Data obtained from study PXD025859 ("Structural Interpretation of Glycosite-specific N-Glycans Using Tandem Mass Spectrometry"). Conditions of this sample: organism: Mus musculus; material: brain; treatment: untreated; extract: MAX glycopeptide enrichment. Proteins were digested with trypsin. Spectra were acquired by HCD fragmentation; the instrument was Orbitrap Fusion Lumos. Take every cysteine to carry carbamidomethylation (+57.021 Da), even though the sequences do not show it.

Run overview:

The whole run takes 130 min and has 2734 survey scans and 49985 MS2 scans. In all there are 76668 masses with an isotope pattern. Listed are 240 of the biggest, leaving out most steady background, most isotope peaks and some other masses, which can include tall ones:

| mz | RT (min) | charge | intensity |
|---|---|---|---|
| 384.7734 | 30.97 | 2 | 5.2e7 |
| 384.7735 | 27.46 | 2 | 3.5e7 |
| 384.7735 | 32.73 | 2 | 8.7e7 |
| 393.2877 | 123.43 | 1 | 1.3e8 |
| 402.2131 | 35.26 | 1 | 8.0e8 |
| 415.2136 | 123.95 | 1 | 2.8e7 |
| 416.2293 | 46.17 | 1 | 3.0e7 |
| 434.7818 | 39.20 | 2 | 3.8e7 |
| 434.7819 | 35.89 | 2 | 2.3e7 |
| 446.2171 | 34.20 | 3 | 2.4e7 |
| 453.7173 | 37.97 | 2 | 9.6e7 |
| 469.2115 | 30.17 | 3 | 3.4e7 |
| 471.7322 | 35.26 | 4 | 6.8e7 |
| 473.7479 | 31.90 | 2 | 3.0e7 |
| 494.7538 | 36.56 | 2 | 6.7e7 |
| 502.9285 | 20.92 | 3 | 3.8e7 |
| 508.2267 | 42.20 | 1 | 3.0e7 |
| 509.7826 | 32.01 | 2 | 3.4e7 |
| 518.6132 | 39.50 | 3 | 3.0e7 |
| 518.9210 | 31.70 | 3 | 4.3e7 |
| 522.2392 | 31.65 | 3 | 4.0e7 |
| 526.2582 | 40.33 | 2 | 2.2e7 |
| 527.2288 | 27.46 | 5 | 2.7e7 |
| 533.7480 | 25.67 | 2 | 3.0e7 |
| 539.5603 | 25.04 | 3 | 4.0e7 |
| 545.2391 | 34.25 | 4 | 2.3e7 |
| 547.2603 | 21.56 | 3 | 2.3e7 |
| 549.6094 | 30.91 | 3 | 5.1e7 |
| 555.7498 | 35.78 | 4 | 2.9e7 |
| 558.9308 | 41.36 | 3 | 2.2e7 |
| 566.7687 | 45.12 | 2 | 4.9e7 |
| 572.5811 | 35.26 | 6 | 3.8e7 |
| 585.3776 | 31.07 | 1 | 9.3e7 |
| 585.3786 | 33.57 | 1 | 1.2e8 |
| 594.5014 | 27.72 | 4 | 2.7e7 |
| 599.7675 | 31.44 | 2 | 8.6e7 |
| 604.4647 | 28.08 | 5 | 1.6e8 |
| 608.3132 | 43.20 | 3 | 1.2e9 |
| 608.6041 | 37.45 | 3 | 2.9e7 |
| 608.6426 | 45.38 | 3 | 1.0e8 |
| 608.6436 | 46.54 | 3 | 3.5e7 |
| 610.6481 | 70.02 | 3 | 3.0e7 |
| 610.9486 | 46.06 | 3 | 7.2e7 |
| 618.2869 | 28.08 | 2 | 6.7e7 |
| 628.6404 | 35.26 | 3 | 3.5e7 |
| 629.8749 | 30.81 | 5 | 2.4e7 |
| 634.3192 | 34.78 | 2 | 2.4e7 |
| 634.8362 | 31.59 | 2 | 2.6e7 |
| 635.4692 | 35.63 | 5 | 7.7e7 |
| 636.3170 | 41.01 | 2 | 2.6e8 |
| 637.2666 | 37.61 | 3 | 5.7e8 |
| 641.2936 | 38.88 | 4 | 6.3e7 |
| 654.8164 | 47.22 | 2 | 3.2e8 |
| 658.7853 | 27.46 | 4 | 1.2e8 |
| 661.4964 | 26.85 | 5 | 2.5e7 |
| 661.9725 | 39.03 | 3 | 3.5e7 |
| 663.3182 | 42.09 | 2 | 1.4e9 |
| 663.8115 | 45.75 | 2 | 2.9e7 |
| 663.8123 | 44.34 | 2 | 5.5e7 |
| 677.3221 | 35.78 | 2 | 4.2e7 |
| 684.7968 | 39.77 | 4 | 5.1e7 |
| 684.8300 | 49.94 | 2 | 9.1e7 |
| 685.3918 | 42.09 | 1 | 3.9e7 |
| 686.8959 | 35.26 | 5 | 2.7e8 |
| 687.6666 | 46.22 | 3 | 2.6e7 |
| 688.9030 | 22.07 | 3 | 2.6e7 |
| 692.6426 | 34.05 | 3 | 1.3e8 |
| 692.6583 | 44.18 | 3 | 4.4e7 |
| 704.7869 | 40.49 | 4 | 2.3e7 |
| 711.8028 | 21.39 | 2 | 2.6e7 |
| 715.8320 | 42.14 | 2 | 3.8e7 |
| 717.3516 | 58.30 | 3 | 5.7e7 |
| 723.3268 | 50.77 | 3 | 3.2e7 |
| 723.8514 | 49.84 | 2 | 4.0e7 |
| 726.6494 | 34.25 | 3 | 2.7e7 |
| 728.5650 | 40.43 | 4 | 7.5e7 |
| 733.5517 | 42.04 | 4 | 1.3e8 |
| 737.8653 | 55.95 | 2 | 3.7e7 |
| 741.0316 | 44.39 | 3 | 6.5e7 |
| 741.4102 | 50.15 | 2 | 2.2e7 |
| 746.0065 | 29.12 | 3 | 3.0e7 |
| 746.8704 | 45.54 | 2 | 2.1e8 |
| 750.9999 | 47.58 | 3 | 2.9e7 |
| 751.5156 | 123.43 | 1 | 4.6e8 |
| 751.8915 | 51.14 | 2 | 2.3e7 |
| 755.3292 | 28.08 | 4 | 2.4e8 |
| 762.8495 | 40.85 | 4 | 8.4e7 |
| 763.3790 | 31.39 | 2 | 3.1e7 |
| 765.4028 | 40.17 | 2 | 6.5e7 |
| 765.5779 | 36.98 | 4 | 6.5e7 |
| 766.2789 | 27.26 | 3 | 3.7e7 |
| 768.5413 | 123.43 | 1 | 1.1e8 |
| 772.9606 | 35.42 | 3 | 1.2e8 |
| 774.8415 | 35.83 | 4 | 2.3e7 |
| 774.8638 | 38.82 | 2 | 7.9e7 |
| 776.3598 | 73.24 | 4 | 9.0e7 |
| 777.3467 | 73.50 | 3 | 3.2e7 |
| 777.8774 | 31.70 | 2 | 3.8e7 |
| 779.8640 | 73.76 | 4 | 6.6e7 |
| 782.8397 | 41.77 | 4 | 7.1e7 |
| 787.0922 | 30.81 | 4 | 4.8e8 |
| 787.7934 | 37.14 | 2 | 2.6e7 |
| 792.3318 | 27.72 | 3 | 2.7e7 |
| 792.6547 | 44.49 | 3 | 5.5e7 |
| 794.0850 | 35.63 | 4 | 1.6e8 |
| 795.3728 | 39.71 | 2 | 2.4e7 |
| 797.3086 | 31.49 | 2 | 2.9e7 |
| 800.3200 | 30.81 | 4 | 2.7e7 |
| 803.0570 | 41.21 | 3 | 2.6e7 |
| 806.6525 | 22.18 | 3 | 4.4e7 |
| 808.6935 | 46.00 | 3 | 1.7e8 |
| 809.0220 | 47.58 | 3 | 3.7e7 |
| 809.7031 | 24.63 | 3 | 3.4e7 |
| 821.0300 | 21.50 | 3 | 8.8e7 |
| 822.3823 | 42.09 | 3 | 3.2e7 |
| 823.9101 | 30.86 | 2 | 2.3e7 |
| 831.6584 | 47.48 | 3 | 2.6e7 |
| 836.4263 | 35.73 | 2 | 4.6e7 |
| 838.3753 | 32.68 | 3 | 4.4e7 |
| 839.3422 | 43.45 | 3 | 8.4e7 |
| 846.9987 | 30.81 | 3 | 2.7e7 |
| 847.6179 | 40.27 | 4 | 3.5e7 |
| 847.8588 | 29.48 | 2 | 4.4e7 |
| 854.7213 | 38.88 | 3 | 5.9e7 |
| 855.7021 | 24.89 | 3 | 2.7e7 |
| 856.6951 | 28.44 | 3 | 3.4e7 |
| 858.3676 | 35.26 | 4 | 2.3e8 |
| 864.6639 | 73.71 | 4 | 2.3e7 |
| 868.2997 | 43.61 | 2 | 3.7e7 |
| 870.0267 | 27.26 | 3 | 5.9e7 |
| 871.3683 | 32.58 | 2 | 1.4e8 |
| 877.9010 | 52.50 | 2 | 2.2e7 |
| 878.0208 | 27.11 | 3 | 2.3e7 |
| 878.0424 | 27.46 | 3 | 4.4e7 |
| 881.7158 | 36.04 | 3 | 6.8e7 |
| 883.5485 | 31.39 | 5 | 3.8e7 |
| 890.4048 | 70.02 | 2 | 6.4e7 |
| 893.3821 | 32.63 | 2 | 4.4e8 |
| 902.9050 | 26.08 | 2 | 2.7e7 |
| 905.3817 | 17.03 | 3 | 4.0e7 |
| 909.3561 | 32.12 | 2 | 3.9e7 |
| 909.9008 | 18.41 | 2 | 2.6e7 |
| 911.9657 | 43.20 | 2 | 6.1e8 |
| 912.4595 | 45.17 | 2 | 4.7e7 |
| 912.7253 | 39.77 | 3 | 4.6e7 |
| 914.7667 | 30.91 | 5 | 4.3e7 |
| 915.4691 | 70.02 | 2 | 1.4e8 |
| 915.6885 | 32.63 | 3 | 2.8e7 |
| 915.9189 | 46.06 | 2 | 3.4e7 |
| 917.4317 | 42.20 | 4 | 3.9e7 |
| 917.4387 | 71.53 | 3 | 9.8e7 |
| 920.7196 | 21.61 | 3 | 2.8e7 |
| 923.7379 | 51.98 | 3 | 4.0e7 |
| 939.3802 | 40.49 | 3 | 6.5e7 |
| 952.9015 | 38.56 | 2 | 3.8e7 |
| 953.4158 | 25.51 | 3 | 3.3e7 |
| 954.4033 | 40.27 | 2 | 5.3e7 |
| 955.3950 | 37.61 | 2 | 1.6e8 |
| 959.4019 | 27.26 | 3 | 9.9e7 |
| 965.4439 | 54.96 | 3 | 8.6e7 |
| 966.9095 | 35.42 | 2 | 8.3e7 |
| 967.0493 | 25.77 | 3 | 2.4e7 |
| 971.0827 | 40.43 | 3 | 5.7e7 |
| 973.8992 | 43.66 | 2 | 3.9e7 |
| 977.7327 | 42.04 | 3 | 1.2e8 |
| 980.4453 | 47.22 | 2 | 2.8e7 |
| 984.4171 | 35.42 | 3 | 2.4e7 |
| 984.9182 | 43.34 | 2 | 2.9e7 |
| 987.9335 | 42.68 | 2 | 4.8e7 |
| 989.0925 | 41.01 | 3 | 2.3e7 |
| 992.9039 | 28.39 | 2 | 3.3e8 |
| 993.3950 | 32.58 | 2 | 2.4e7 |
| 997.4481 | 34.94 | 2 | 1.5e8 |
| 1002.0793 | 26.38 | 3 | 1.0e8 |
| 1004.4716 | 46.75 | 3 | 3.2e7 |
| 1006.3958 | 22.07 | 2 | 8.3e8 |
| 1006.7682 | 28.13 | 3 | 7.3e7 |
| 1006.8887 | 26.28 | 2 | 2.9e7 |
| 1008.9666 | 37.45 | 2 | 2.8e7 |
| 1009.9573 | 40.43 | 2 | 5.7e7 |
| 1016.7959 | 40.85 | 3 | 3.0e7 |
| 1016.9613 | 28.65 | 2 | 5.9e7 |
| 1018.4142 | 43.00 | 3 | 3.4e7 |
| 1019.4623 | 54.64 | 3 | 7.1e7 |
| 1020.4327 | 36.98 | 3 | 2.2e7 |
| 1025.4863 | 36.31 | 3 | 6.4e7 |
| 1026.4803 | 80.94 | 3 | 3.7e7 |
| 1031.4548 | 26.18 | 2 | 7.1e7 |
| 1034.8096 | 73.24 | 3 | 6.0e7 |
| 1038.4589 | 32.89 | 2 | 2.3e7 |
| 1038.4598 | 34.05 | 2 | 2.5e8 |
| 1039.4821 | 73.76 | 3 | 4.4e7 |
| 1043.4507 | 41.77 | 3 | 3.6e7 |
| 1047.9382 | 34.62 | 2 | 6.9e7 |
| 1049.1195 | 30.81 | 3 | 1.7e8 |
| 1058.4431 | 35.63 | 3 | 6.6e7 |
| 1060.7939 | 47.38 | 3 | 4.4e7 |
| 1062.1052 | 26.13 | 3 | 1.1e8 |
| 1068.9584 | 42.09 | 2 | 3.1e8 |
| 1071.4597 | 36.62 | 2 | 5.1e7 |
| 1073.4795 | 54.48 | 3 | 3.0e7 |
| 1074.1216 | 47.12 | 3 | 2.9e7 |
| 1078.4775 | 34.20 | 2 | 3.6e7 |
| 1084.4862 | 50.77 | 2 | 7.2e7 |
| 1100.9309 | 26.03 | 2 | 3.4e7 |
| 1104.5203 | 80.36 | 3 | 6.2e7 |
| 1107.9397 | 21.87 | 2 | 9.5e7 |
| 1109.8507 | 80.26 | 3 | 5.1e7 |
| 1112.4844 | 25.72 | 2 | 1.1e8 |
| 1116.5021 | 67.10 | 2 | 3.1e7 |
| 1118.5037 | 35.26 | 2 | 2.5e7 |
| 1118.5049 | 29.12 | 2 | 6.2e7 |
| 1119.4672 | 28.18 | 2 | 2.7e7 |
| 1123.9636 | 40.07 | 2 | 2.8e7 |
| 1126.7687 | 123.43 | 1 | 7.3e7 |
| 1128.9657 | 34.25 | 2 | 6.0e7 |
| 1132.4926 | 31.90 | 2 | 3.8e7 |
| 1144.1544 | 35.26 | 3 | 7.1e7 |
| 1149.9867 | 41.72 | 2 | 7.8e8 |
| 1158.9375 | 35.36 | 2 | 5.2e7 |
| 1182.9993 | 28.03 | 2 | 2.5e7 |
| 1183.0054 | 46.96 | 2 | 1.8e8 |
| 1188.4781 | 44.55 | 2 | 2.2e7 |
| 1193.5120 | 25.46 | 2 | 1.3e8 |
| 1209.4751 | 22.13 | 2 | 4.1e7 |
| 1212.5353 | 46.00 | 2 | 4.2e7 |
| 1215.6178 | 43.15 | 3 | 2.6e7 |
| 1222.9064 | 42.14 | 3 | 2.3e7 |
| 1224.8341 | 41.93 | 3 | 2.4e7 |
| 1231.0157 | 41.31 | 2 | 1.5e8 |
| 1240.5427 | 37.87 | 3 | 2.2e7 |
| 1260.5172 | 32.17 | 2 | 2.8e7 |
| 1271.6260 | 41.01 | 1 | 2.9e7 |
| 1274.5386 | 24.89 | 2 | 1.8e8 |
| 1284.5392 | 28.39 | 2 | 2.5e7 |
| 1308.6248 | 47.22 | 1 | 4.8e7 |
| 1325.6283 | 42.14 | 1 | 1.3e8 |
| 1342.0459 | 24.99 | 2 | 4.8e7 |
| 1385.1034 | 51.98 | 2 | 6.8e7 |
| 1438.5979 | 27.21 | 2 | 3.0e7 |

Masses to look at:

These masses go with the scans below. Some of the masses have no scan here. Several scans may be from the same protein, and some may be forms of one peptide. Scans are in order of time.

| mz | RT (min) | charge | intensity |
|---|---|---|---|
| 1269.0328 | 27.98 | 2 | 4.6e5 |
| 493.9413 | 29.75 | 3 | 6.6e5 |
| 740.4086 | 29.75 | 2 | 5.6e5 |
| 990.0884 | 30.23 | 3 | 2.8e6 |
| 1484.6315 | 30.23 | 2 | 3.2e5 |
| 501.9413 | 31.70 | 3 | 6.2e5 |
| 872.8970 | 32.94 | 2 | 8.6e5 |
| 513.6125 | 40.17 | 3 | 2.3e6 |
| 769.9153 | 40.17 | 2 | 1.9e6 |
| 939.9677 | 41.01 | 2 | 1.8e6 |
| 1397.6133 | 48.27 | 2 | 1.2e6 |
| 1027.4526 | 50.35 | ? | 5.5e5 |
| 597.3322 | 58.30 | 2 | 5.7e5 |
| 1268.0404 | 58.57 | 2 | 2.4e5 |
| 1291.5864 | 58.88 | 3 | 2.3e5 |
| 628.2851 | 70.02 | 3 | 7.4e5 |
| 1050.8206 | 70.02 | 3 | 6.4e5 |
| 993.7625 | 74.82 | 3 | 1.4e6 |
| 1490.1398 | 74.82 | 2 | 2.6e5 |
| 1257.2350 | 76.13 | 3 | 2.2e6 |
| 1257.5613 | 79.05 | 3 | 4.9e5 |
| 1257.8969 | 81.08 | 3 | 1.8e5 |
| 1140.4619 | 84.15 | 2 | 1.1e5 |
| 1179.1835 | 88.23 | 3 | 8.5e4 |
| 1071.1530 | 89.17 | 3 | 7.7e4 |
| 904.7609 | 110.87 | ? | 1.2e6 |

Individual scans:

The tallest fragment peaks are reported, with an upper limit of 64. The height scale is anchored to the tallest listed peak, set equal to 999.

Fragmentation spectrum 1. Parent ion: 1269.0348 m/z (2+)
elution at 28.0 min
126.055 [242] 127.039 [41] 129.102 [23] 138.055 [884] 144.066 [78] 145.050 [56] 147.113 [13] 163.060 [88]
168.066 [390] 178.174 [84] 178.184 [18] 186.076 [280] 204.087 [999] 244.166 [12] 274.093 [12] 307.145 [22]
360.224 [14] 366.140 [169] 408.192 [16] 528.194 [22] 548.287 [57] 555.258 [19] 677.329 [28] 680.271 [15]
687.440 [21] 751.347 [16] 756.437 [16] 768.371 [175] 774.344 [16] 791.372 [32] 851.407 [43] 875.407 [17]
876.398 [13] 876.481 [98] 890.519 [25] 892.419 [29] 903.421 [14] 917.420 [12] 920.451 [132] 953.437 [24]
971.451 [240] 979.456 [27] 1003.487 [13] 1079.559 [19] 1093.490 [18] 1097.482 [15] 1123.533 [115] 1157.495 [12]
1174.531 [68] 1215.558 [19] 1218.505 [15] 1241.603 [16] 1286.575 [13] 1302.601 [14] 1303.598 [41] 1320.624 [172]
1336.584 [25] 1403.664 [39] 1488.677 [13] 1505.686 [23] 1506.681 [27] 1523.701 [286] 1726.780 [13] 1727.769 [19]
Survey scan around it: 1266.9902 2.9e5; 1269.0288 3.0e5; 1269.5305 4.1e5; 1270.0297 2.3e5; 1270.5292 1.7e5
Ions assigned: 129.10 is y1-H2O, 138.06 is oxonium HexNAc fragment, 144.07 is oxonium HexNAc fragment, 147.11 is y1, 168.07 is oxonium HexNAc-2H2O, 186.08 is oxonium HexNAc-H2O, 204.09 is oxonium HexNAc, 360.22 is y3, 366.14 is oxonium HexHexNAc, 528.19 is oxonium Hex2HexNAc, 548.29 is y5, 677.33 is y6, 774.34 is y7-NH3, 791.37 is y7, 892.42 is y8, 979.46 is y9, 1093.49 is y10, 1157.50 is b11-NH3, 1320.62 is Y0, 1523.70 is Y1, 1726.78 is Y2, 1727.77 is Y2 M+1
Best hit: INNSTNEGMNVK carrying about 1216 Da of N-glycan of unsettled composition
Certainty: 0.90
From: Glutamate receptor ionotropic, NMDA 2A (Grin2a, P35436)

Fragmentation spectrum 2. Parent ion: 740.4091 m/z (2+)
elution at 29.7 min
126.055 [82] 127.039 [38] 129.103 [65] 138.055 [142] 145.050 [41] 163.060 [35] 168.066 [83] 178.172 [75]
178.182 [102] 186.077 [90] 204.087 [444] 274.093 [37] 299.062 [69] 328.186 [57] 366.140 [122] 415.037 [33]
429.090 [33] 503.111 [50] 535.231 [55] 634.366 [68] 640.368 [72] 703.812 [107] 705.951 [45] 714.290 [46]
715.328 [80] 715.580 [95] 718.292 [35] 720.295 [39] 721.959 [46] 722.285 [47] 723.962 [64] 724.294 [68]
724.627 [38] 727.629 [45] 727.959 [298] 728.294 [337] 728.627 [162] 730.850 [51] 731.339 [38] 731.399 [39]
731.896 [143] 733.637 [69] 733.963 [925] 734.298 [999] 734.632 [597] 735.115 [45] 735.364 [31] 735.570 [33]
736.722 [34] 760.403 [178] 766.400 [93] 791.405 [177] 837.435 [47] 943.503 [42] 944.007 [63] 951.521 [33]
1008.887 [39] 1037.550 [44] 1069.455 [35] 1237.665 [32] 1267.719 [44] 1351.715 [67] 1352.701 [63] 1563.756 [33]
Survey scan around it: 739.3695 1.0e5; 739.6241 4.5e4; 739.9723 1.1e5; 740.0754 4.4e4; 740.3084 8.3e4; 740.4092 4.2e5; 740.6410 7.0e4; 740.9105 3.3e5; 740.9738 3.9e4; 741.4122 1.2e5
Ions assigned: 129.10 is y1-H2O, 731.40 is prec-H2O^2, 731.90 is prec-NH3^2, 837.44 is y8, 1037.55 is y10, 1237.67 is y12, 1351.72 is y13
Best hit: KNSLTVVQSSTSTK
Certainty: 0.90
From: MKIAA0044 protein (Ppp2r5c, Q6ZQK4)

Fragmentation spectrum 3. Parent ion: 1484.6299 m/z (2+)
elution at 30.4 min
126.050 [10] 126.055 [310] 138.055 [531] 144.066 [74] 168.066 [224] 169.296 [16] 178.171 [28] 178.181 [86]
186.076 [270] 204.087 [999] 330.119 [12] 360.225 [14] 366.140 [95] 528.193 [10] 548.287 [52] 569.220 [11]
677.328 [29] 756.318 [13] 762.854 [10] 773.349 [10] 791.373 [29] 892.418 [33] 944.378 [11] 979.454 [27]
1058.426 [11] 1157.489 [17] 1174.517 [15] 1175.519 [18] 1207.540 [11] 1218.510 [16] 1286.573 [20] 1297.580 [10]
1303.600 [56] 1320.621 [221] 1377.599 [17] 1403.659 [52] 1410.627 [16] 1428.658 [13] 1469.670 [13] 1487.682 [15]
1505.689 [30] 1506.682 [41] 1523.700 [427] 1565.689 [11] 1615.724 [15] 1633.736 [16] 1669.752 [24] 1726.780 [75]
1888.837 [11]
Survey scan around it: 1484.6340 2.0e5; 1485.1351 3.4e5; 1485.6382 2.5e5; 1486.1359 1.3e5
Ions assigned: 138.06 is oxonium HexNAc fragment, 144.07 is oxonium HexNAc fragment, 168.07 is oxonium HexNAc-2H2O, 186.08 is oxonium HexNAc-H2O, 204.09 is oxonium HexNAc, 360.23 is y3, 366.14 is oxonium HexHexNAc, 528.19 is oxonium Hex2HexNAc, 548.29 is y5, 677.33 is y6, 756.32 is b7-NH3, 773.35 is b7, 791.37 is y7, 892.42 is y8, 944.38 is b9-NH3, 979.45 is y9, 1058.43 is b10-NH3, 1157.49 is b11-NH3, 1174.52 is b11, 1175.52 is b11 M+1, 1207.54 is y11, 1320.62 is Y0, 1523.70 is Y1, 1669.75 is Y1+Fuc, 1726.78 is Y2, 1888.84 is Y3
Best hit: INNSTNEGMNVK with an N-glycan of composition HexNAc5Hex3Fuc1 (+1647.613 Da) (unlocalised)
Certainty: 0.90
From: Glutamate receptor ionotropic, NMDA 2A (Grin2a, P35436)

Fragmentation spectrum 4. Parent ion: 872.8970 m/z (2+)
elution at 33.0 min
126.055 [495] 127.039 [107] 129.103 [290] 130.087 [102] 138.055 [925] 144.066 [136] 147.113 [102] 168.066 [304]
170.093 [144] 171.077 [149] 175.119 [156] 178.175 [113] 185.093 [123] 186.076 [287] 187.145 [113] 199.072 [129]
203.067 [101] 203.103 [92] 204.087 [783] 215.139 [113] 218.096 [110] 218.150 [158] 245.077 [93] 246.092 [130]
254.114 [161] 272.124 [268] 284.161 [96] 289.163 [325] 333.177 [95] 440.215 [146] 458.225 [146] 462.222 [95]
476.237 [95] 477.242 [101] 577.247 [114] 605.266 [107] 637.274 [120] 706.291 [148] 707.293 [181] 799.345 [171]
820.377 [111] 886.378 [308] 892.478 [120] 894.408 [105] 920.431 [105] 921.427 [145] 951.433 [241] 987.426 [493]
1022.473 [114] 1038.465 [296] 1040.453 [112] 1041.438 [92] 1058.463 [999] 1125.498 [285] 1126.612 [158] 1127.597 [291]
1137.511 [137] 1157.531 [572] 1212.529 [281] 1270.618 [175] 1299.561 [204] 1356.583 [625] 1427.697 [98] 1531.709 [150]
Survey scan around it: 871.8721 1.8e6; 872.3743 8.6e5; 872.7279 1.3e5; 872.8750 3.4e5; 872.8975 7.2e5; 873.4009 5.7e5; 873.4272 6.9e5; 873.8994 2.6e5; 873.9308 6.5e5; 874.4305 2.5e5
Ions assigned: 175.12 is y1, 185.09 is b2-H2O, 203.10 is b2, 272.12 is b3-H2O, 477.24 is y5, 637.27 is y6, 894.41 is y9, 951.43 is y10, 1038.47 is y11, 1125.50 is y12, 1212.53 is y13, 1299.56 is y14, 1356.58 is y15
Best hit: TTSVGSSSSGGSLCSASGR
Certainty: 0.99
From: Serine/threonine-protein kinase ULK2 (Ulk2, Q9QY01)
Looks chimeric with: ESSDSTNTTIEDEDAK (2+), giving 147.11 is y1, 218.15 is y2, 333.18 is y3, 462.22 is y4, 577.25 is y5, 706.29 is y6

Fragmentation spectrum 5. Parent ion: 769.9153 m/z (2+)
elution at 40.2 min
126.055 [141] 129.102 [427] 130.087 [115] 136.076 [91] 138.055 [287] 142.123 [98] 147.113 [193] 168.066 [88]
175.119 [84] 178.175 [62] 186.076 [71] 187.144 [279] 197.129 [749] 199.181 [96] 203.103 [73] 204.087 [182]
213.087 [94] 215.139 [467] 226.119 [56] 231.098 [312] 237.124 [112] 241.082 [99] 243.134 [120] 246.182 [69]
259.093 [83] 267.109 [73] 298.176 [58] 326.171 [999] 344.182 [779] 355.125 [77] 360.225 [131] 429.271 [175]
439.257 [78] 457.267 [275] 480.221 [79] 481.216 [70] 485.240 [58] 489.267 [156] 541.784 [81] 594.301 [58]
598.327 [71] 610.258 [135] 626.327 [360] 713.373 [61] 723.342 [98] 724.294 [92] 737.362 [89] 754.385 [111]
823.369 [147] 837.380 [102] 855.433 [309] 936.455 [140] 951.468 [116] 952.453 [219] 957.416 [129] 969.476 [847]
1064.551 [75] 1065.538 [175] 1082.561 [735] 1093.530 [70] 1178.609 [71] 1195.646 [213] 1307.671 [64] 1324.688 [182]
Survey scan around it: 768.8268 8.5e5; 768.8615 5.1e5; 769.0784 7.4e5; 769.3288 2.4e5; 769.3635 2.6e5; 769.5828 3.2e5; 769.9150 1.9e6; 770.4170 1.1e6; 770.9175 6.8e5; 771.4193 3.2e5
Ions assigned: 129.10 is y1-H2O, 130.09 is y1-NH3, 147.11 is y1, 187.14 is a2, 197.13 is b2-H2O, 203.10 is internal TE-CO, 213.09 is internal TE-H2O, 215.14 is b2, 231.10 is internal TE, 243.13 is internal EI, 246.18 is y2, 267.11 is internal HE, 326.17 is b3-H2O, 344.18 is b3, 360.23 is y3, 429.27 is a4, 439.26 is b4-H2O, 457.27 is b4, 480.22 is internal HENV, 481.22 is internal NTQH, 485.24 is y8^2, 489.27 is y4, 541.78 is y9^2, 598.33 is y10^2, 626.33 is y5, 713.37 is y12^2, 737.36 is y6-NH3, 754.39 is y6, 855.43 is y7, 951.47 is y8-H2O, 952.45 is y8-NH3, 969.48 is y8, 1064.55 is y9-H2O, 1065.54 is y9-NH3, 1082.56 is y9, 1178.61 is y10-NH3, 1195.65 is y10, 1307.67 is y11-NH3, 1324.69 is y11
Best hit: LTEIINTQHENVK
Certainty: 0.99
From: Glycerol-3-phosphate dehydrogenase [NAD(+)], cytoplasmic (Gpd1, P13707)

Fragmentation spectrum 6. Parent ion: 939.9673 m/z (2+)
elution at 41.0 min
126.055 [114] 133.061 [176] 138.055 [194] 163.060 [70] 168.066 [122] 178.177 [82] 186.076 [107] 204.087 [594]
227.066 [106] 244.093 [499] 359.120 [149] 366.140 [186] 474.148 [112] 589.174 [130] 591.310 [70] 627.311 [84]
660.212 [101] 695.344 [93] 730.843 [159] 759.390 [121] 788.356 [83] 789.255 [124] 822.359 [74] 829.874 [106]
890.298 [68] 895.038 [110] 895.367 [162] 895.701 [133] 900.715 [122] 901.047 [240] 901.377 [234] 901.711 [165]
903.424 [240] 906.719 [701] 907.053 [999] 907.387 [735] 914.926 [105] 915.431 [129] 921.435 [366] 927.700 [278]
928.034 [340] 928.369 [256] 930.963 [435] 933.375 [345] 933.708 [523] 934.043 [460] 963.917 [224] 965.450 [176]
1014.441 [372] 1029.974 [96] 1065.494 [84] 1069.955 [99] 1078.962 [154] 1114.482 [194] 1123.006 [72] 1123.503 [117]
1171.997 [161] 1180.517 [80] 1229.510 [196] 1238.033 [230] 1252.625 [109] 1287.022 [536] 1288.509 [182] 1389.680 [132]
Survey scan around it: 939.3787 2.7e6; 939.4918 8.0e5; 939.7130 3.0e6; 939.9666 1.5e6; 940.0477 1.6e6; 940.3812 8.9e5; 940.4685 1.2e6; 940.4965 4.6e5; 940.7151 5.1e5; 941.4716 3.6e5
Ions assigned: 591.31 is y5, 627.31 is b6, 695.34 is b13^2, 930.96 is prec-H2O^2, 1252.63 is y11, 1389.68 is b13
Best hit: STSTLHTNMTTLTTNQK
Certainty: 0.60
From: NADH-ubiquinone oxidoreductase chain 5 (Mtnd5, P03921), if the peptide is right

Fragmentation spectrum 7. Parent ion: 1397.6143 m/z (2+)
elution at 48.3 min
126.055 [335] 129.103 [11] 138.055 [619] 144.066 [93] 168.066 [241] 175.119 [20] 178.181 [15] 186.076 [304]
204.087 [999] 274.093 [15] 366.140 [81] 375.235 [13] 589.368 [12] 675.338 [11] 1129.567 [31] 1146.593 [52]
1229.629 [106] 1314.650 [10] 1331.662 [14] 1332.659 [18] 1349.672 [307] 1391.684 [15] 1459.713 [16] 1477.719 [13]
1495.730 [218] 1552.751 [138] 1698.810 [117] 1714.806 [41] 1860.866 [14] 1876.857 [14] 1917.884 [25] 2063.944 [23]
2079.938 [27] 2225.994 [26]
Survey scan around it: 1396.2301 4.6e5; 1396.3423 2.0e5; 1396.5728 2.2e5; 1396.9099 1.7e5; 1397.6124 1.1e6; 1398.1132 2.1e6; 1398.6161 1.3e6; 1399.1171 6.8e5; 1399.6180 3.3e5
Ions assigned: 138.06 is oxonium HexNAc fragment, 144.07 is oxonium HexNAc fragment, 168.07 is oxonium HexNAc-2H2O, 175.12 is y1, 186.08 is oxonium HexNAc-H2O, 204.09 is oxonium HexNAc, 366.14 is oxonium HexHexNAc, 375.24 is y3, 589.37 is y5, 675.34 is Y1^2, 1146.59 is Y0, 1349.67 is Y1, 1495.73 is Y1+Fuc, 1552.75 is Y2, 1698.81 is Y2+Fuc, 1714.81 is Y3, 1876.86 is Y4
Best hit: WEN(+1647.61)QTLSLR
Certainty: 0.90
From: Glutamate receptor ionotropic, NMDA 2A (Grin2a, P35436)

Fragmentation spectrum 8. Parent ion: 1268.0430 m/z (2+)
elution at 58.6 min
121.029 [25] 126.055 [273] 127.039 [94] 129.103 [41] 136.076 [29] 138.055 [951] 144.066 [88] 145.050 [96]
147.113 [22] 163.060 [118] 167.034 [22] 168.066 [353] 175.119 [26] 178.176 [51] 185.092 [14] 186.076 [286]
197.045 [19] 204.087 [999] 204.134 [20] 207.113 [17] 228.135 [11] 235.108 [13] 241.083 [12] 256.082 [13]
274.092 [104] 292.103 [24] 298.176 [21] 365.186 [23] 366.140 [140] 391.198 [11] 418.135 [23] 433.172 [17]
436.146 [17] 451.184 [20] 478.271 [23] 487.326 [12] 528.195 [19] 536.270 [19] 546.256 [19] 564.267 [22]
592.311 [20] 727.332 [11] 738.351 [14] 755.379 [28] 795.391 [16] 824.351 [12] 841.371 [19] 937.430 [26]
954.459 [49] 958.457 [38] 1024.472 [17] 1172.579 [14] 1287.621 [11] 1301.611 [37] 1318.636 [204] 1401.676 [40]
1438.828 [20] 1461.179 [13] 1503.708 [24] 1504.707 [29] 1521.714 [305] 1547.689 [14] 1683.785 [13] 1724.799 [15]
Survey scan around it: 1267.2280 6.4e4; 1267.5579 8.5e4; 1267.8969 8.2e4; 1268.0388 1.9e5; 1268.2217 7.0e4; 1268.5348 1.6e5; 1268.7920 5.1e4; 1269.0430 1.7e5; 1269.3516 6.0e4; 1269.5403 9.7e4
Ions assigned: 129.10 is y1-H2O, 136.08 is immonium Y, 138.06 is oxonium HexNAc fragment, 144.07 is oxonium HexNAc fragment, 147.11 is y1, 168.07 is oxonium HexNAc-2H2O, 186.08 is oxonium HexNAc-H2O, 204.09 is oxonium HexNAc, 207.11 is a2, 228.14 is internal NI, 235.11 is b2, 365.19 is y3, 366.14 is oxonium HexHexNAc, 391.20 is internal IYN, 433.17 is b4-H2O, 451.18 is b4, 478.27 is y4, 528.20 is oxonium Hex2HexNAc, 536.27 is a5, 546.26 is b5-H2O, 564.27 is b5, 592.31 is y5, 727.33 is b6, 738.35 is y6-NH3, 755.38 is y6, 824.35 is b7-NH3, 841.37 is b7, 937.43 is b8-NH3, 954.46 is b8, 1024.47 is b9-NH3, 1318.64 is Y0, 1521.71 is Y1, 1724.80 is Y2
Best hit: YADTIYNISMK carrying about 1216 Da of N-glycan of unsettled composition
Certainty: 0.90
From: Glutamate carboxypeptidase 2 (Folh1, O35409)

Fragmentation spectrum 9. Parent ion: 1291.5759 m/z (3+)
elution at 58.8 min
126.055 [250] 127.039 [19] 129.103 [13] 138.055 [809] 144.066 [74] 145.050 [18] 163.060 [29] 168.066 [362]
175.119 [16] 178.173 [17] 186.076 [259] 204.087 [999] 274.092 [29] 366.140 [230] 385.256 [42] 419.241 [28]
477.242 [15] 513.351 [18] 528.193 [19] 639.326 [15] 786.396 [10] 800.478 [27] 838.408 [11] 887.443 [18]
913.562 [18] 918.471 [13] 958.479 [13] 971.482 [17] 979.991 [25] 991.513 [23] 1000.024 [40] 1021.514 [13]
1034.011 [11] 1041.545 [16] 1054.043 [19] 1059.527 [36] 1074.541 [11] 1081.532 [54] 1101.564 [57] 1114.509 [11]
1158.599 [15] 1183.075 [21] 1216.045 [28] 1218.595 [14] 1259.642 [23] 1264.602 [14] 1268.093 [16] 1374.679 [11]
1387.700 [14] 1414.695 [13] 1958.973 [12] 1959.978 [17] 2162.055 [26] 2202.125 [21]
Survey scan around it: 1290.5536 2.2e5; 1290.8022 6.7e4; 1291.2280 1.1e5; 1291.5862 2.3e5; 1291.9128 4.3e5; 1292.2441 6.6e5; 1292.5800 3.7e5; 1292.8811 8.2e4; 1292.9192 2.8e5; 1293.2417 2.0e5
Ions assigned: 129.10 is a2, 138.06 is oxonium HexNAc fragment, 144.07 is oxonium HexNAc fragment, 168.07 is oxonium HexNAc-2H2O, 175.12 is y1, 186.08 is oxonium HexNAc-H2O, 204.09 is oxonium HexNAc, 366.14 is oxonium HexHexNAc, 419.24 is y3, 528.19 is oxonium Hex2HexNAc, 639.33 is y5, 786.40 is y6, 887.44 is y7, 958.48 is y8, 1000.02 is Y0^2, 1059.53 is y9, 1101.56 is Y1^2, 1158.60 is y10, 1259.64 is y11, 1387.70 is y12, 2202.13 is Y1
Best hit: VGVNKNQTVTATFGYPFR plus an N-glycan near 1874 Da; its composition is open
Certainty: 0.90
From: Synaptophysin-like protein 1 (Sypl1, O09117)

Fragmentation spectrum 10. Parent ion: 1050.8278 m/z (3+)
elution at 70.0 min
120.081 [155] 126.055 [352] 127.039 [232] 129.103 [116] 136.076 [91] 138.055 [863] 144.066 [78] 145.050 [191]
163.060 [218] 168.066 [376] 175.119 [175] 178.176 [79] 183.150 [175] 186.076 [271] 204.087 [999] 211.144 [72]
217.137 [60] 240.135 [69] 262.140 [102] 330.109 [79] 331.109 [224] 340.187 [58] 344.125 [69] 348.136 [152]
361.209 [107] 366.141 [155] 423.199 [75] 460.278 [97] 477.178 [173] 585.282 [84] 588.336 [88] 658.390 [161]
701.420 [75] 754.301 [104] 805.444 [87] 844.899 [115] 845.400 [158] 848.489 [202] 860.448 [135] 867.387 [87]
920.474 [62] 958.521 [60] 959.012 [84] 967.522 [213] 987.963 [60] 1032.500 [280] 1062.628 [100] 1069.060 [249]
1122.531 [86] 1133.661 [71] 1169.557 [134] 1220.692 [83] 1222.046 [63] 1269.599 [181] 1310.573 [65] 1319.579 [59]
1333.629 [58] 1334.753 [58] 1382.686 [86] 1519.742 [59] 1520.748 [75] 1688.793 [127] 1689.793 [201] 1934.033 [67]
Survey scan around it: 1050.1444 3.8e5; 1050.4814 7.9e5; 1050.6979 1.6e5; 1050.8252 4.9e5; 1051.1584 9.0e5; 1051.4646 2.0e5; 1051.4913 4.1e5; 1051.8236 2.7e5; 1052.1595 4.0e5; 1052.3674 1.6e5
Ions assigned: 120.08 is immonium F, 129.10 is y1-H2O, 138.06 is oxonium HexNAc fragment, 144.07 is oxonium HexNAc fragment, 168.07 is oxonium HexNAc-2H2O, 186.08 is oxonium HexNAc-H2O, 204.09 is oxonium HexNAc, 240.14 is b2-H2O, 262.14 is y2, 361.21 is y3, 366.14 is oxonium HexHexNAc, 460.28 is y4, 588.34 is y5, 701.42 is y6, 848.49 is y7, 967.52 is Y0^2, 1062.63 is y9, 1069.06 is Y1^2, 1133.66 is y10, 1220.69 is y11, 1934.03 is Y0
Best hit: EKDLNNSATIFLQVVDK plus an N-glycan near 1216 Da; its composition is open
Certainty: 0.90
From: Sodium channel regulatory subunit beta-4 (Scn4b, Q7M729)

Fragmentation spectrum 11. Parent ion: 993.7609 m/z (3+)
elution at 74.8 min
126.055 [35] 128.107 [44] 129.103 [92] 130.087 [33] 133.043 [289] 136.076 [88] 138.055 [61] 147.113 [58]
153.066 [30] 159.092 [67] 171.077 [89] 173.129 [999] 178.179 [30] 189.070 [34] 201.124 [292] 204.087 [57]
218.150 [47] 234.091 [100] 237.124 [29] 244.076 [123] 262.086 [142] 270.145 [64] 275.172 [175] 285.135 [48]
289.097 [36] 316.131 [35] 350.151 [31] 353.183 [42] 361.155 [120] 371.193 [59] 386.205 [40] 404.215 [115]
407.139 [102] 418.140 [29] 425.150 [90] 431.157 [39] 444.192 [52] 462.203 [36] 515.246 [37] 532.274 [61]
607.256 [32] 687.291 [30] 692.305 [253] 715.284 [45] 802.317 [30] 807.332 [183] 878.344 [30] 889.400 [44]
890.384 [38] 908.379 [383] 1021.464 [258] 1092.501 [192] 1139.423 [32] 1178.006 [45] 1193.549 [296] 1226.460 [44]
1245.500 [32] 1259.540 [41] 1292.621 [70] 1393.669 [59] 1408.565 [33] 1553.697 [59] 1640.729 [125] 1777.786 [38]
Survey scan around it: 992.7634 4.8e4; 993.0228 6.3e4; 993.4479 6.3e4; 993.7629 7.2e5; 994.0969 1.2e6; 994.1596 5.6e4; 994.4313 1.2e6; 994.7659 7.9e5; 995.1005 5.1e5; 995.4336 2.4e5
Ions assigned: 129.10 is y1-H2O, 130.09 is y1-NH3, 133.04 is immonium C(cam), 136.08 is immonium Y, 147.11 is y1, 159.09 is immonium W, 173.13 is a2, 201.12 is b2, 218.15 is y2, 234.09 is internal CT-CO, 244.08 is internal CT-H2O, 262.09 is internal CT, 275.17 is y3, 285.14 is internal FH, 289.10 is internal CQ, 316.13 is internal WE, 350.15 is internal YW, 361.16 is b3, 386.21 is y4-H2O, 404.22 is y4, 407.14 is internal CTY-H2O, 418.14 is internal CQE, 425.15 is internal CTY, 431.16 is internal WED, 444.19 is b4-H2O, 462.20 is b4, 515.25 is y5-NH3, 532.27 is y5, 607.26 is b5-H2O, 692.31 is y6, 807.33 is y7, 889.40 is y16^2, 908.38 is y8, 1021.46 is y9, 1092.50 is y10, 1178.01 is y20^2, 1193.55 is y11, 1259.54 is y21^2, 1292.62 is y12, 1393.67 is y13, 1408.57 is b11-H2O, 1553.70 is y14, 1640.73 is y15, 1777.79 is y16
Best hit: TVCTYWEDFHSCTVTALTDCQEGAK
Certainty: 0.99
From: Neuritin (Nrn1, Q8CFV4)

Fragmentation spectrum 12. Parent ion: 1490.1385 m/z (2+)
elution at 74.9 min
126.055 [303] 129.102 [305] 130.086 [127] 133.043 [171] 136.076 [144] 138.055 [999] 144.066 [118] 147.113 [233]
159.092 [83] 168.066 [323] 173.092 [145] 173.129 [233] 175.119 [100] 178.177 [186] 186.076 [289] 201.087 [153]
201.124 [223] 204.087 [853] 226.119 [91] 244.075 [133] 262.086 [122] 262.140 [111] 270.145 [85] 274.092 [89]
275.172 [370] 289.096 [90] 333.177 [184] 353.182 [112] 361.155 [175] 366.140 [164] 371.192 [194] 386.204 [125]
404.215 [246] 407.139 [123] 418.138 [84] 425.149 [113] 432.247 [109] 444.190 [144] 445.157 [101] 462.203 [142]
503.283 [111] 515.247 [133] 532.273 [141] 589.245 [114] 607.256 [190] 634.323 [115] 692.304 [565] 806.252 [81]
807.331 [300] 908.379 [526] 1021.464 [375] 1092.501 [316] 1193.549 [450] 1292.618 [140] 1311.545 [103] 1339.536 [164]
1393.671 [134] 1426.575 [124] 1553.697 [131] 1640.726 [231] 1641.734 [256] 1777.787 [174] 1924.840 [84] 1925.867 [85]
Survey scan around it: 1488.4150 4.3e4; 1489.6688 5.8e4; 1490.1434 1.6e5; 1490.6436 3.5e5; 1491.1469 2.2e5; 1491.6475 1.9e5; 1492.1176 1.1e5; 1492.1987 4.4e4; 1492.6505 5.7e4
Same neutral mass as scan 11, in a different charge state and at about the same time. Shared peaks include that scan's y9, y10, y11, y12, y13, y14, y15 and y16.
Ions assigned: 129.10 is y1-H2O, 130.09 is y1-NH3, 133.04 is immonium C(cam), 136.08 is immonium Y, 147.11 is y1, 159.09 is immonium W, 173.09 is internal TA, 173.13 is a2, 201.12 is b2, 244.08 is internal CT-H2O, 262.09 is internal CT, 275.17 is y3, 289.10 is internal CQ, 361.16 is b3, 386.20 is y4-H2O, 404.22 is y4, 407.14 is internal CTY-H2O, 418.14 is internal CQE, 425.15 is internal CTY, 444.19 is b4-H2O, 462.20 is b4, 515.25 is y5-NH3, 532.27 is y5, 607.26 is b5-H2O, 692.30 is y6, 807.33 is y7, 908.38 is y8, 1021.46 is y9, 1092.50 is y10, 1193.55 is y11, 1292.62 is y12, 1311.55 is a10, 1339.54 is b10, 1393.67 is y13, 1426.58 is b11, 1553.70 is y14, 1640.73 is y15, 1641.73 is y15 M+1, 1777.79 is y16, 1924.84 is y17
Best hit: TVCTYWEDFHSCTVTALTDCQEGAK
Certainty: 0.99
From: Neuritin (Nrn1, Q8CFV4)

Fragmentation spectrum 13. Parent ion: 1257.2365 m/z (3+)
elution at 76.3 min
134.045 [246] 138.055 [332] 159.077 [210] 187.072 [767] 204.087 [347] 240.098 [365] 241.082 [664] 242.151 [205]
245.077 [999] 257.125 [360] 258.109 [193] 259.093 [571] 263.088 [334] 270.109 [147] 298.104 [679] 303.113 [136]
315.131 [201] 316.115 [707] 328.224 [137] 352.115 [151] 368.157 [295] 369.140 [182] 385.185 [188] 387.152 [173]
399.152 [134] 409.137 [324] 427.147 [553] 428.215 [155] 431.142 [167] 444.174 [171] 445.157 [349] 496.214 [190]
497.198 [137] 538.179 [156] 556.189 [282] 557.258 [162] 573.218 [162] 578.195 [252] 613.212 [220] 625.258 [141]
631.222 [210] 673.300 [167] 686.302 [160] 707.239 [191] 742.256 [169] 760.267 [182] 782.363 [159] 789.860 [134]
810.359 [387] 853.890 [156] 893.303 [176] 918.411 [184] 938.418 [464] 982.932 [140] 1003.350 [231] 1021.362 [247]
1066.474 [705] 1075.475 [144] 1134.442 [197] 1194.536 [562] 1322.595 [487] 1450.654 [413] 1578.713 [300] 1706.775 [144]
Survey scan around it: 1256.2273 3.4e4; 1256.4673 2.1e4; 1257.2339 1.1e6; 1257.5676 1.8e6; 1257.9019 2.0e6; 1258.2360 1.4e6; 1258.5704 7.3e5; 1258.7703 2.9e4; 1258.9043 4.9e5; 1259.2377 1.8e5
Ions assigned: 134.05 is y1, 159.08 is internal GE-CO, 187.07 is internal GE, 240.10 is internal EQ-H2O, 241.08 is internal EE-H2O, 242.15 is internal QL, 245.08 is y2-H2O, 257.13 is internal QQ, 258.11 is internal EQ, 259.09 is internal EE, 263.09 is y2, 298.10 is internal GEE-H2O, 303.11 is b3, 315.13 is internal QGE, 316.12 is internal GEE, 328.22 is internal TLL, 369.14 is internal QEE-H2O, 385.19 is internal QQQ, 387.15 is internal QEE, 428.22 is internal LQGE, 431.14 is y4-H2O, 444.17 is internal QGEE, 445.16 is internal GEEE, 578.20 is y5, 673.30 is b6, 707.24 is y6, 782.36 is a7, 789.86 is b13^2, 810.36 is b7, 853.89 is b14^2, 893.30 is y8, 918.41 is b15^2, 938.42 is b8, 982.93 is b16^2, 1003.35 is y9-H2O, 1021.36 is y9, 1066.47 is b9, 1075.48 is b18-NH3^2, 1134.44 is y10, 1194.54 is b10, 1322.60 is b11, 1450.65 is b12, 1578.71 is b13, 1706.78 is b14
Best hit: AACEQLHQQQQQQQEETTAATLLLQGEEEGEED
Certainty: 0.99
From: Transcriptional activator protein Pur-alpha (Pura, P42669)

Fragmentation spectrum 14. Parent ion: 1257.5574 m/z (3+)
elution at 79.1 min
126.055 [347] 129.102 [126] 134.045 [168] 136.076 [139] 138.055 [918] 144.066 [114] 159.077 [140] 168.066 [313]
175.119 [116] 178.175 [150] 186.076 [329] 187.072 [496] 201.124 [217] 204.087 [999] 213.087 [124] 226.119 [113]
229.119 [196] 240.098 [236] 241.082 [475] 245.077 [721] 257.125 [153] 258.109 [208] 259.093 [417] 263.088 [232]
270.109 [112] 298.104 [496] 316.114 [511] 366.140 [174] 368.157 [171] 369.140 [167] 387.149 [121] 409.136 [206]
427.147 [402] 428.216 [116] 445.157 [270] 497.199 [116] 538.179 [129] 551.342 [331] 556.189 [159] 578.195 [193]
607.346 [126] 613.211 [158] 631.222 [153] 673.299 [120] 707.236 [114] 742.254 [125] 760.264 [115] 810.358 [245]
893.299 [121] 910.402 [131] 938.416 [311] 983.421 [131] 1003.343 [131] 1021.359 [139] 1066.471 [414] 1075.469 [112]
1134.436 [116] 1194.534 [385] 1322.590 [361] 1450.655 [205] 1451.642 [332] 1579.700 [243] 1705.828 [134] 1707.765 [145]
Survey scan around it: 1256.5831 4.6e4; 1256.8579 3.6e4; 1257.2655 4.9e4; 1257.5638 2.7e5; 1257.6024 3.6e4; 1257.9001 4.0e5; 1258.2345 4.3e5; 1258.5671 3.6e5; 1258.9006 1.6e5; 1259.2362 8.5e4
Ions assigned: 134.05 is y1, 245.08 is y2-H2O, 263.09 is y2, 298.10 is internal GEE-H2O, 316.11 is internal GEE, 369.14 is internal Q(+0.98)QE-H2O, 387.15 is internal Q(+0.98)QE, 428.22 is internal LQGE, 445.16 is internal GEEE, 578.20 is y5, 673.30 is b6, 707.24 is y6, 810.36 is b7, 893.30 is y8, 938.42 is b8, 983.42 is b16^2, 1003.34 is y9-H2O, 1021.36 is y9, 1066.47 is b9, 1075.47 is b18-H2O^2, 1134.44 is y10, 1194.53 is b10, 1322.59 is b11, 1450.66 is b12, 1579.70 is b13, 1707.77 is b14
Best hit: AACEQLHQQQQQQ(+0.98)QEETTAATLLLQGEEEGEED
Certainty: 0.50
Alternative assignments: AACEQLHQQQQQ(+0.98)QQEETTAATLLLQGEEEGEED, 0.40; AACEQLHQQQQQQQ(+0.98)EETTAATLLLQGEEEGEED, 0.05
These differ only in where the modification sits.
From: Transcriptional activator protein Pur-alpha (Pura, P42669)

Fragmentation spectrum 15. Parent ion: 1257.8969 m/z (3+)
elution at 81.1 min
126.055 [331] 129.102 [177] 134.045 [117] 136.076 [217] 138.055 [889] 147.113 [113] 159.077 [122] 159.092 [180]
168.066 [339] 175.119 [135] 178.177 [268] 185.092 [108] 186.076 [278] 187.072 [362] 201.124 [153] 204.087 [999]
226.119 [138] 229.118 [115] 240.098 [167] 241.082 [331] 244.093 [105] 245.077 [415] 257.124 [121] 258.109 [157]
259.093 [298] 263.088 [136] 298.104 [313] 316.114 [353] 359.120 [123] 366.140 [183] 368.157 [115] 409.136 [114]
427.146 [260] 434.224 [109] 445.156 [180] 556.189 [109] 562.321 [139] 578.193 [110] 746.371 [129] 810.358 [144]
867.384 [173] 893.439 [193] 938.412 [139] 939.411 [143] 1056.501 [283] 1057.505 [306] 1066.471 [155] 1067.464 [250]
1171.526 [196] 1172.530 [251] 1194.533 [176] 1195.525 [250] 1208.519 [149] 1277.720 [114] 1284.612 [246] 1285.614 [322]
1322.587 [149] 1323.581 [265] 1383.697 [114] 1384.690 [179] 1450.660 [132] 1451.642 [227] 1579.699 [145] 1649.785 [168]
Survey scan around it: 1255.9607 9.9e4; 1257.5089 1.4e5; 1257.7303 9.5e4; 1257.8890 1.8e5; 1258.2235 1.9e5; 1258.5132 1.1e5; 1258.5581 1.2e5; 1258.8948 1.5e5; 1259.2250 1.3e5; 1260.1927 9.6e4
Ions assigned: 134.05 is y1, 245.08 is y2-H2O, 263.09 is y2, 578.19 is y5, 810.36 is b7, 939.41 is b8, 1067.46 is b9, 1195.53 is b10, 1323.58 is b11, 1451.64 is b12, 1579.70 is b13
Best hit: AACEQLHQ(+0.98)QQQQQQEETTAATLLLQGEEEGEED isolated at M+1
Certainty: 0.75
From: Transcriptional activator protein Pur-alpha (Pura, P42669), if the peptide is right

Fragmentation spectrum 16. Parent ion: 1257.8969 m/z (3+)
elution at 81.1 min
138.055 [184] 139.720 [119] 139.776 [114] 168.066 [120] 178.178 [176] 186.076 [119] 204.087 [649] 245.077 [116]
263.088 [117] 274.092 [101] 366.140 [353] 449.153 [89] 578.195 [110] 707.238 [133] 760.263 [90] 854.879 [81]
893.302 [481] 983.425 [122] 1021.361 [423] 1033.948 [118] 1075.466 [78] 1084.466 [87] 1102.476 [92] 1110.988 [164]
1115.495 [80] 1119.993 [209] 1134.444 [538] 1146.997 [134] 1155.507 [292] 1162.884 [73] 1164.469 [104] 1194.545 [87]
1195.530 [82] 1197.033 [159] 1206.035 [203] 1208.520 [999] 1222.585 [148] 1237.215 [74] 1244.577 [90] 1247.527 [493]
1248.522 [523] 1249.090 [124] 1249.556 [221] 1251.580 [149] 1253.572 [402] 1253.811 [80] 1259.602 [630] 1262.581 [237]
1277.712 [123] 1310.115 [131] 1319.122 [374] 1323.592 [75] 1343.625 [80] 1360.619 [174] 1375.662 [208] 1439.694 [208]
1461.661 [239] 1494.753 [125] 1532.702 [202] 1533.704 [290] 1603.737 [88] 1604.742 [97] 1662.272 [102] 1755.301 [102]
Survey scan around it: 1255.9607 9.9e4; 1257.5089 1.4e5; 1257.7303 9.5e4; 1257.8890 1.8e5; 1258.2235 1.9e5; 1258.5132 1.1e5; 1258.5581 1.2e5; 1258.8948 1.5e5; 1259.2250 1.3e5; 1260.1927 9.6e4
Ions assigned: 245.08 is y2-H2O, 263.09 is y2, 449.15 is y4, 578.20 is y5, 707.24 is y6, 893.30 is y8, 983.43 is b16^2, 1021.36 is y9, 1033.95 is b17^2, 1075.47 is b18-H2O^2, 1084.47 is b18^2, 1110.99 is b19-H2O^2, 1119.99 is b19^2, 1134.44 is y10, 1147.00 is b20-NH3^2, 1155.51 is b20^2, 1194.55 is b10, 1197.03 is b21-H2O^2, 1206.04 is b21^2, 1247.53 is y11, 1248.52 is y11 M+1, 1253.57 is b22-H2O^2, 1262.58 is b22^2, 1310.12 is b23-H2O^2, 1319.12 is b23^2, 1323.59 is b11, 1360.62 is y12, 1375.66 is b24^2, 1439.69 is b25^2, 1461.66 is y13, 1532.70 is y14, 1533.70 is y14 M+1, 1603.74 is y15, 1604.74 is y15 M+1
Best hit: AACEQLHQQQQ(+0.98)QQQEETTAATLLLQGEEEGEED isolated at M+1
Certainty: 0.90
From: Transcriptional activator protein Pur-alpha (Pura, P42669)

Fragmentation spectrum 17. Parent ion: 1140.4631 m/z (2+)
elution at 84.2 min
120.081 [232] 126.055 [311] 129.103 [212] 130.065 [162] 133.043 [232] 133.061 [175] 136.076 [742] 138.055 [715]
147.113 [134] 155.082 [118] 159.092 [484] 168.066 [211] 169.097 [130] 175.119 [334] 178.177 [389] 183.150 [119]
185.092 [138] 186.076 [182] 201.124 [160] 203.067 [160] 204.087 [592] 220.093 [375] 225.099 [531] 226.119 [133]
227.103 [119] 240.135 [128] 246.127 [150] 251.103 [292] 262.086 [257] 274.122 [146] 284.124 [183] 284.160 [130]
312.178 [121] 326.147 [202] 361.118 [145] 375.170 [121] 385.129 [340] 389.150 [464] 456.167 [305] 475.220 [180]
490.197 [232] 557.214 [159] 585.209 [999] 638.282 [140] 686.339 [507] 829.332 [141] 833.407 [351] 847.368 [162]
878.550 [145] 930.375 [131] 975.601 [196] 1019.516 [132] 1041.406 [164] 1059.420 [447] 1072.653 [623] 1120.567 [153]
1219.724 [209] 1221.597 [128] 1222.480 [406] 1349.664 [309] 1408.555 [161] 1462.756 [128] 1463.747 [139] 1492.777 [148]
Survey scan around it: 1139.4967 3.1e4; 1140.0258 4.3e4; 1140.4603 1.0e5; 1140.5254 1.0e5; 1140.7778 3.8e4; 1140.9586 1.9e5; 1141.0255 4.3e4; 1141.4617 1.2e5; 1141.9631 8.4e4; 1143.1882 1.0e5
Ions assigned: 120.08 is immonium F, 133.04 is immonium C(cam), 133.06 is y1, 136.08 is immonium Y, 159.09 is immonium W, 203.07 is y2-NH3, 220.09 is y2, 225.10 is b2, 361.12 is internal CAE, 375.17 is internal TCL, 385.13 is b3, 389.15 is internal CLD, 456.17 is b4, 475.22 is internal EPFT, 490.20 is internal TCLD, 557.21 is a5, 585.21 is b5, 638.28 is internal PFTEY, 829.33 is b7, 930.38 is b8, 1041.41 is b9-H2O, 1059.42 is b9, 1222.48 is b10, 1408.56 is b11
Best hit: SHCAEPFTEYWTCLDYSN
Certainty: 0.99
From: NADH dehydrogenase [ubiquinone] 1 alpha subcomplex subunit 8 (Ndufa8, Q9DCJ5)

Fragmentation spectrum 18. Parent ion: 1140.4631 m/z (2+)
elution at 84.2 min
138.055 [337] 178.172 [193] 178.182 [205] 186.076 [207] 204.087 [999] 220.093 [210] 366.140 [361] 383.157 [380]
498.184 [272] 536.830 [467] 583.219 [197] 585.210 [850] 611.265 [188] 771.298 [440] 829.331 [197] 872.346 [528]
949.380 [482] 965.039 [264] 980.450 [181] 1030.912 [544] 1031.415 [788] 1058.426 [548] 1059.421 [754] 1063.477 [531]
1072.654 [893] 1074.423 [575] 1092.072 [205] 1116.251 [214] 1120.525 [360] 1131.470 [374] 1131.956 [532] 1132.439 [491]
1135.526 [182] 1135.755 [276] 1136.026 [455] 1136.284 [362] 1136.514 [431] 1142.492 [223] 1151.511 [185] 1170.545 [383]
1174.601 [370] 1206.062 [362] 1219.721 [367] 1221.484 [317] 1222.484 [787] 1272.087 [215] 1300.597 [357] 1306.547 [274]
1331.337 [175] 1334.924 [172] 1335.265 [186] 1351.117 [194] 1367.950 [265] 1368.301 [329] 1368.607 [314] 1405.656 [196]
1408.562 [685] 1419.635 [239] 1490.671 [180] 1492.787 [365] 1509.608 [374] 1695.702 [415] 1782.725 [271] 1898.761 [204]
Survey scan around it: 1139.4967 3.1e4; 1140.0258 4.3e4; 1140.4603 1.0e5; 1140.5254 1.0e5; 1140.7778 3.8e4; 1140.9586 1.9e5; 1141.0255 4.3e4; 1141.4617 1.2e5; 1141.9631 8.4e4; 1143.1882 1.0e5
Same precursor as scan 17 and at about the same time. Shared peaks include that scan's b5, b7, b9, b10, b11 and y2.
Ions assigned: 220.09 is y2, 383.16 is y3, 498.18 is y4, 585.21 is b5, 611.27 is y5, 771.30 is y6, 829.33 is b7, 872.35 is y7, 949.38 is b15^2, 1030.91 is b16^2, 1031.42 is b16^2 M+1, 1058.43 is y8, 1059.42 is b9, 1074.42 is b17^2, 1221.48 is y9, 1222.48 is b10, 1408.56 is b11, 1509.61 is b12, 1695.70 is y13, 1782.73 is b14
Best hit: SHCAEPFTEYWTCLDYSN
Certainty: 0.99
From: NADH dehydrogenase [ubiquinone] 1 alpha subcomplex subunit 8 (Ndufa8, Q9DCJ5)

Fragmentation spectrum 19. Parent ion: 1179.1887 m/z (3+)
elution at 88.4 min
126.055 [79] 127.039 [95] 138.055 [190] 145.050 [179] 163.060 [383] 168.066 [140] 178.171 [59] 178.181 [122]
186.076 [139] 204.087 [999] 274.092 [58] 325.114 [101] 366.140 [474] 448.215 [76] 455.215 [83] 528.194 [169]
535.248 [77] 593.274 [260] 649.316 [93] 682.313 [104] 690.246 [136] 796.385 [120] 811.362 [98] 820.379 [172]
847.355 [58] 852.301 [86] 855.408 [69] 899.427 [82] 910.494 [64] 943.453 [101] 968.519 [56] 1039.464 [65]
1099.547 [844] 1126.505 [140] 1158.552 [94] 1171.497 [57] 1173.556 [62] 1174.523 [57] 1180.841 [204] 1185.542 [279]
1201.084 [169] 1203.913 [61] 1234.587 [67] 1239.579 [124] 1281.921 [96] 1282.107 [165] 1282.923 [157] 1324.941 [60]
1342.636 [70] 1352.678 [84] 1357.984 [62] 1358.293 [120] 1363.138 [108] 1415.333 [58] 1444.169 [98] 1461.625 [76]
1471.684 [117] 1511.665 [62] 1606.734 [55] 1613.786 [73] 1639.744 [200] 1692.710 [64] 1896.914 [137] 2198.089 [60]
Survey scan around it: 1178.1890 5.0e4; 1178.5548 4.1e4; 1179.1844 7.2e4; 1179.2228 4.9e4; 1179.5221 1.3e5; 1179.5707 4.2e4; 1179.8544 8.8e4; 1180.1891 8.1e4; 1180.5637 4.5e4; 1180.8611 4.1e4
Ions assigned: 138.06 is oxonium HexNAc fragment, 168.07 is oxonium HexNAc-2H2O, 186.08 is oxonium HexNAc-H2O, 204.09 is oxonium HexNAc, 366.14 is oxonium HexHexNAc, 448.22 is y4, 528.19 is oxonium Hex2HexNAc, 535.25 is y5, 682.31 is y6, 811.36 is y7, 1039.46 is y9, 1099.55 is Y1^2, 1126.51 is y10, 1201.08 is Y2^2, 1239.58 is y11, 1282.11 is Y3^2, 1352.68 is y12, 1363.14 is Y4^2, 1444.17 is Y5^2, 2198.09 is Y1
Best hit: TNN(+1540.53)ISILLSDLEFSDTGR
Certainty: 0.90
From: Sodium channel regulatory subunit beta-4 (Scn4b, Q7M729)

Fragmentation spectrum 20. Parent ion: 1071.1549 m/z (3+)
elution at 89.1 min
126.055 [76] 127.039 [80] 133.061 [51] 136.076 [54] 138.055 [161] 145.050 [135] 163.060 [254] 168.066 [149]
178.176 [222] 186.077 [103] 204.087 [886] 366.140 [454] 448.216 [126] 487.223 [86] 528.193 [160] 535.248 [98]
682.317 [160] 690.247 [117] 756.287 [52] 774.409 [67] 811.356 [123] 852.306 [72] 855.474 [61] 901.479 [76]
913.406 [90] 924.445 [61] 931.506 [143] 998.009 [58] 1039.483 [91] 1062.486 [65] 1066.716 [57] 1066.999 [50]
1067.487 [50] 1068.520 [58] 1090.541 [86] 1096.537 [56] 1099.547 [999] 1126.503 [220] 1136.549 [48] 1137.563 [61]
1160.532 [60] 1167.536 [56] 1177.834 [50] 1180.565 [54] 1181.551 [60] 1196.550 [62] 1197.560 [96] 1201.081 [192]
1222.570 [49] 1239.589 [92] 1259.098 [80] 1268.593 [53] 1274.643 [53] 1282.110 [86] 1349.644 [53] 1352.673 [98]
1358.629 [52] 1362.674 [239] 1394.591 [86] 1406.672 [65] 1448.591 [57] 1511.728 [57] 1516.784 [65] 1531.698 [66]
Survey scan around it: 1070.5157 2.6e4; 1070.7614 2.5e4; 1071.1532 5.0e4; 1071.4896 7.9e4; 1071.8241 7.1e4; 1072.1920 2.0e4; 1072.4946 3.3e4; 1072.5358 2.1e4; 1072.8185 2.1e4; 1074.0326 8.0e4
Ions assigned: 138.06 is oxonium HexNAc fragment, 168.07 is oxonium HexNAc-2H2O, 186.08 is oxonium HexNAc-H2O, 204.09 is oxonium HexNAc, 366.14 is oxonium HexHexNAc, 448.22 is y4, 528.19 is oxonium Hex2HexNAc, 535.25 is y5, 682.32 is y6, 811.36 is y7, 924.45 is y8, 998.01 is Y0^2, 1099.55 is Y1^2, 1126.50 is y10, 1201.08 is Y2^2, 1222.57 is y11-NH3, 1239.59 is y11, 1282.11 is Y3^2, 1352.67 is y12
Best hit: TNNISILLSDLEFSDTGR carrying about 1216 Da of N-glycan of unsettled composition
Certainty: 0.90
From: Sodium channel regulatory subunit beta-4 (Scn4b, Q7M729)

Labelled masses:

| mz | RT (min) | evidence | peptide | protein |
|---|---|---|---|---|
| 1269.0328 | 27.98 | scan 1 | INNSTNEGMNVK carrying about 1216 Da of N-glycan of unsettled composition | Grin2a |
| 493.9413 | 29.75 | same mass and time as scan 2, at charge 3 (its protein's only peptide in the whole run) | KNSLTVVQSSTSTK | Ppp2r5c (rests on one peptide) |
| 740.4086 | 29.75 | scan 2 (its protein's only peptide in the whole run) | KNSLTVVQSSTSTK | Ppp2r5c (rests on one peptide) |
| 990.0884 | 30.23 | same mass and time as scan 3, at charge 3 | INNSTNEGMNVK with an N-glycan of composition HexNAc5Hex3Fuc1 (+1647.613 Da) (unlocalised) | Grin2a |
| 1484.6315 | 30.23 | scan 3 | INNSTNEGMNVK + an N-glycan of composition HexNAc5Hex3Fuc1 (+1647.613 Da) (site open) | Grin2a |
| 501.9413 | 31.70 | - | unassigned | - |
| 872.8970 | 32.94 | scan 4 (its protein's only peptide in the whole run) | TTSVGSSSSGGSLCSASGR | Ulk2 (rests on one peptide) |
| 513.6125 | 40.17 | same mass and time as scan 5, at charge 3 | LTEIINTQHENVK | Gpd1 |
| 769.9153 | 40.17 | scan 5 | LTEIINTQHENVK | Gpd1 |
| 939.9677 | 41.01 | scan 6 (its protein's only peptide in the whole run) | STSTLHTNMTTLTTNQK (uncertain) | Mtnd5, if the peptide is right (rests on one peptide) |
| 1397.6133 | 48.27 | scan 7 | WEN(+1647.61)QTLSLR | Grin2a |
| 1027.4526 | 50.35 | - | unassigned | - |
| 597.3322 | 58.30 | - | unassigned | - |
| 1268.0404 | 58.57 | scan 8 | YADTIYNISMK with an N-glycan of about 1216 Da, composition not settled | Folh1 |
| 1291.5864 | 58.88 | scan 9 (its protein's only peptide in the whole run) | VGVNKNQTVTATFGYPFR, glycosylated (about 1874 Da of glycan, composition uncertain) | Sypl1 (rests on one peptide) |
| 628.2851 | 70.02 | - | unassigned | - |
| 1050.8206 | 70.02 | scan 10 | EKDLNNSATIFLQVVDK with an N-glycan of about 1216 Da, composition not settled | Scn4b |
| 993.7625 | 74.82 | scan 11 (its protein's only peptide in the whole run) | TVCTYWEDFHSCTVTALTDCQEGAK | Nrn1 (rests on one peptide) |
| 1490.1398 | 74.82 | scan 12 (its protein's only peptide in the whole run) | TVCTYWEDFHSCTVTALTDCQEGAK | Nrn1 (rests on one peptide) |
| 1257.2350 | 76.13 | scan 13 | AACEQLHQQQQQQQEETTAATLLLQGEEEGEED | Pura |
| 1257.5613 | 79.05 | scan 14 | AACEQLHQQQQQQ(+0.98)QEETTAATLLLQGEEEGEED (site uncertain) | Pura |
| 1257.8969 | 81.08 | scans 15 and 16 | AACEQLHQQQQ(+0.98)QQQEETTAATLLLQGEEEGEED isolated at M+1 | Pura |
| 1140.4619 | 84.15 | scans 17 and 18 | SHCAEPFTEYWTCLDYSN | Ndufa8 |
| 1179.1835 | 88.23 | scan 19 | TNN(+1540.53)ISILLSDLEFSDTGR | Scn4b |
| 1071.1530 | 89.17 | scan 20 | TNNISILLSDLEFSDTGR plus an N-glycan near 1216 Da; its composition is open | Scn4b |
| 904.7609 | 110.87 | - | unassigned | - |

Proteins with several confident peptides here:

- Scans 1, 3 and 7: 2 peptides of Glutamate receptor ionotropic, NMDA 2A (Grin2a, P35436). These scans cover residues 378-386 and 442-453 of its 1464 residues.
- Scans 10, 19 and 20: 2 peptides of Sodium channel regulatory subunit beta-4 (Scn4b, Q7M729). These scans cover residues 111-128 and 138-154 of its 228 residues.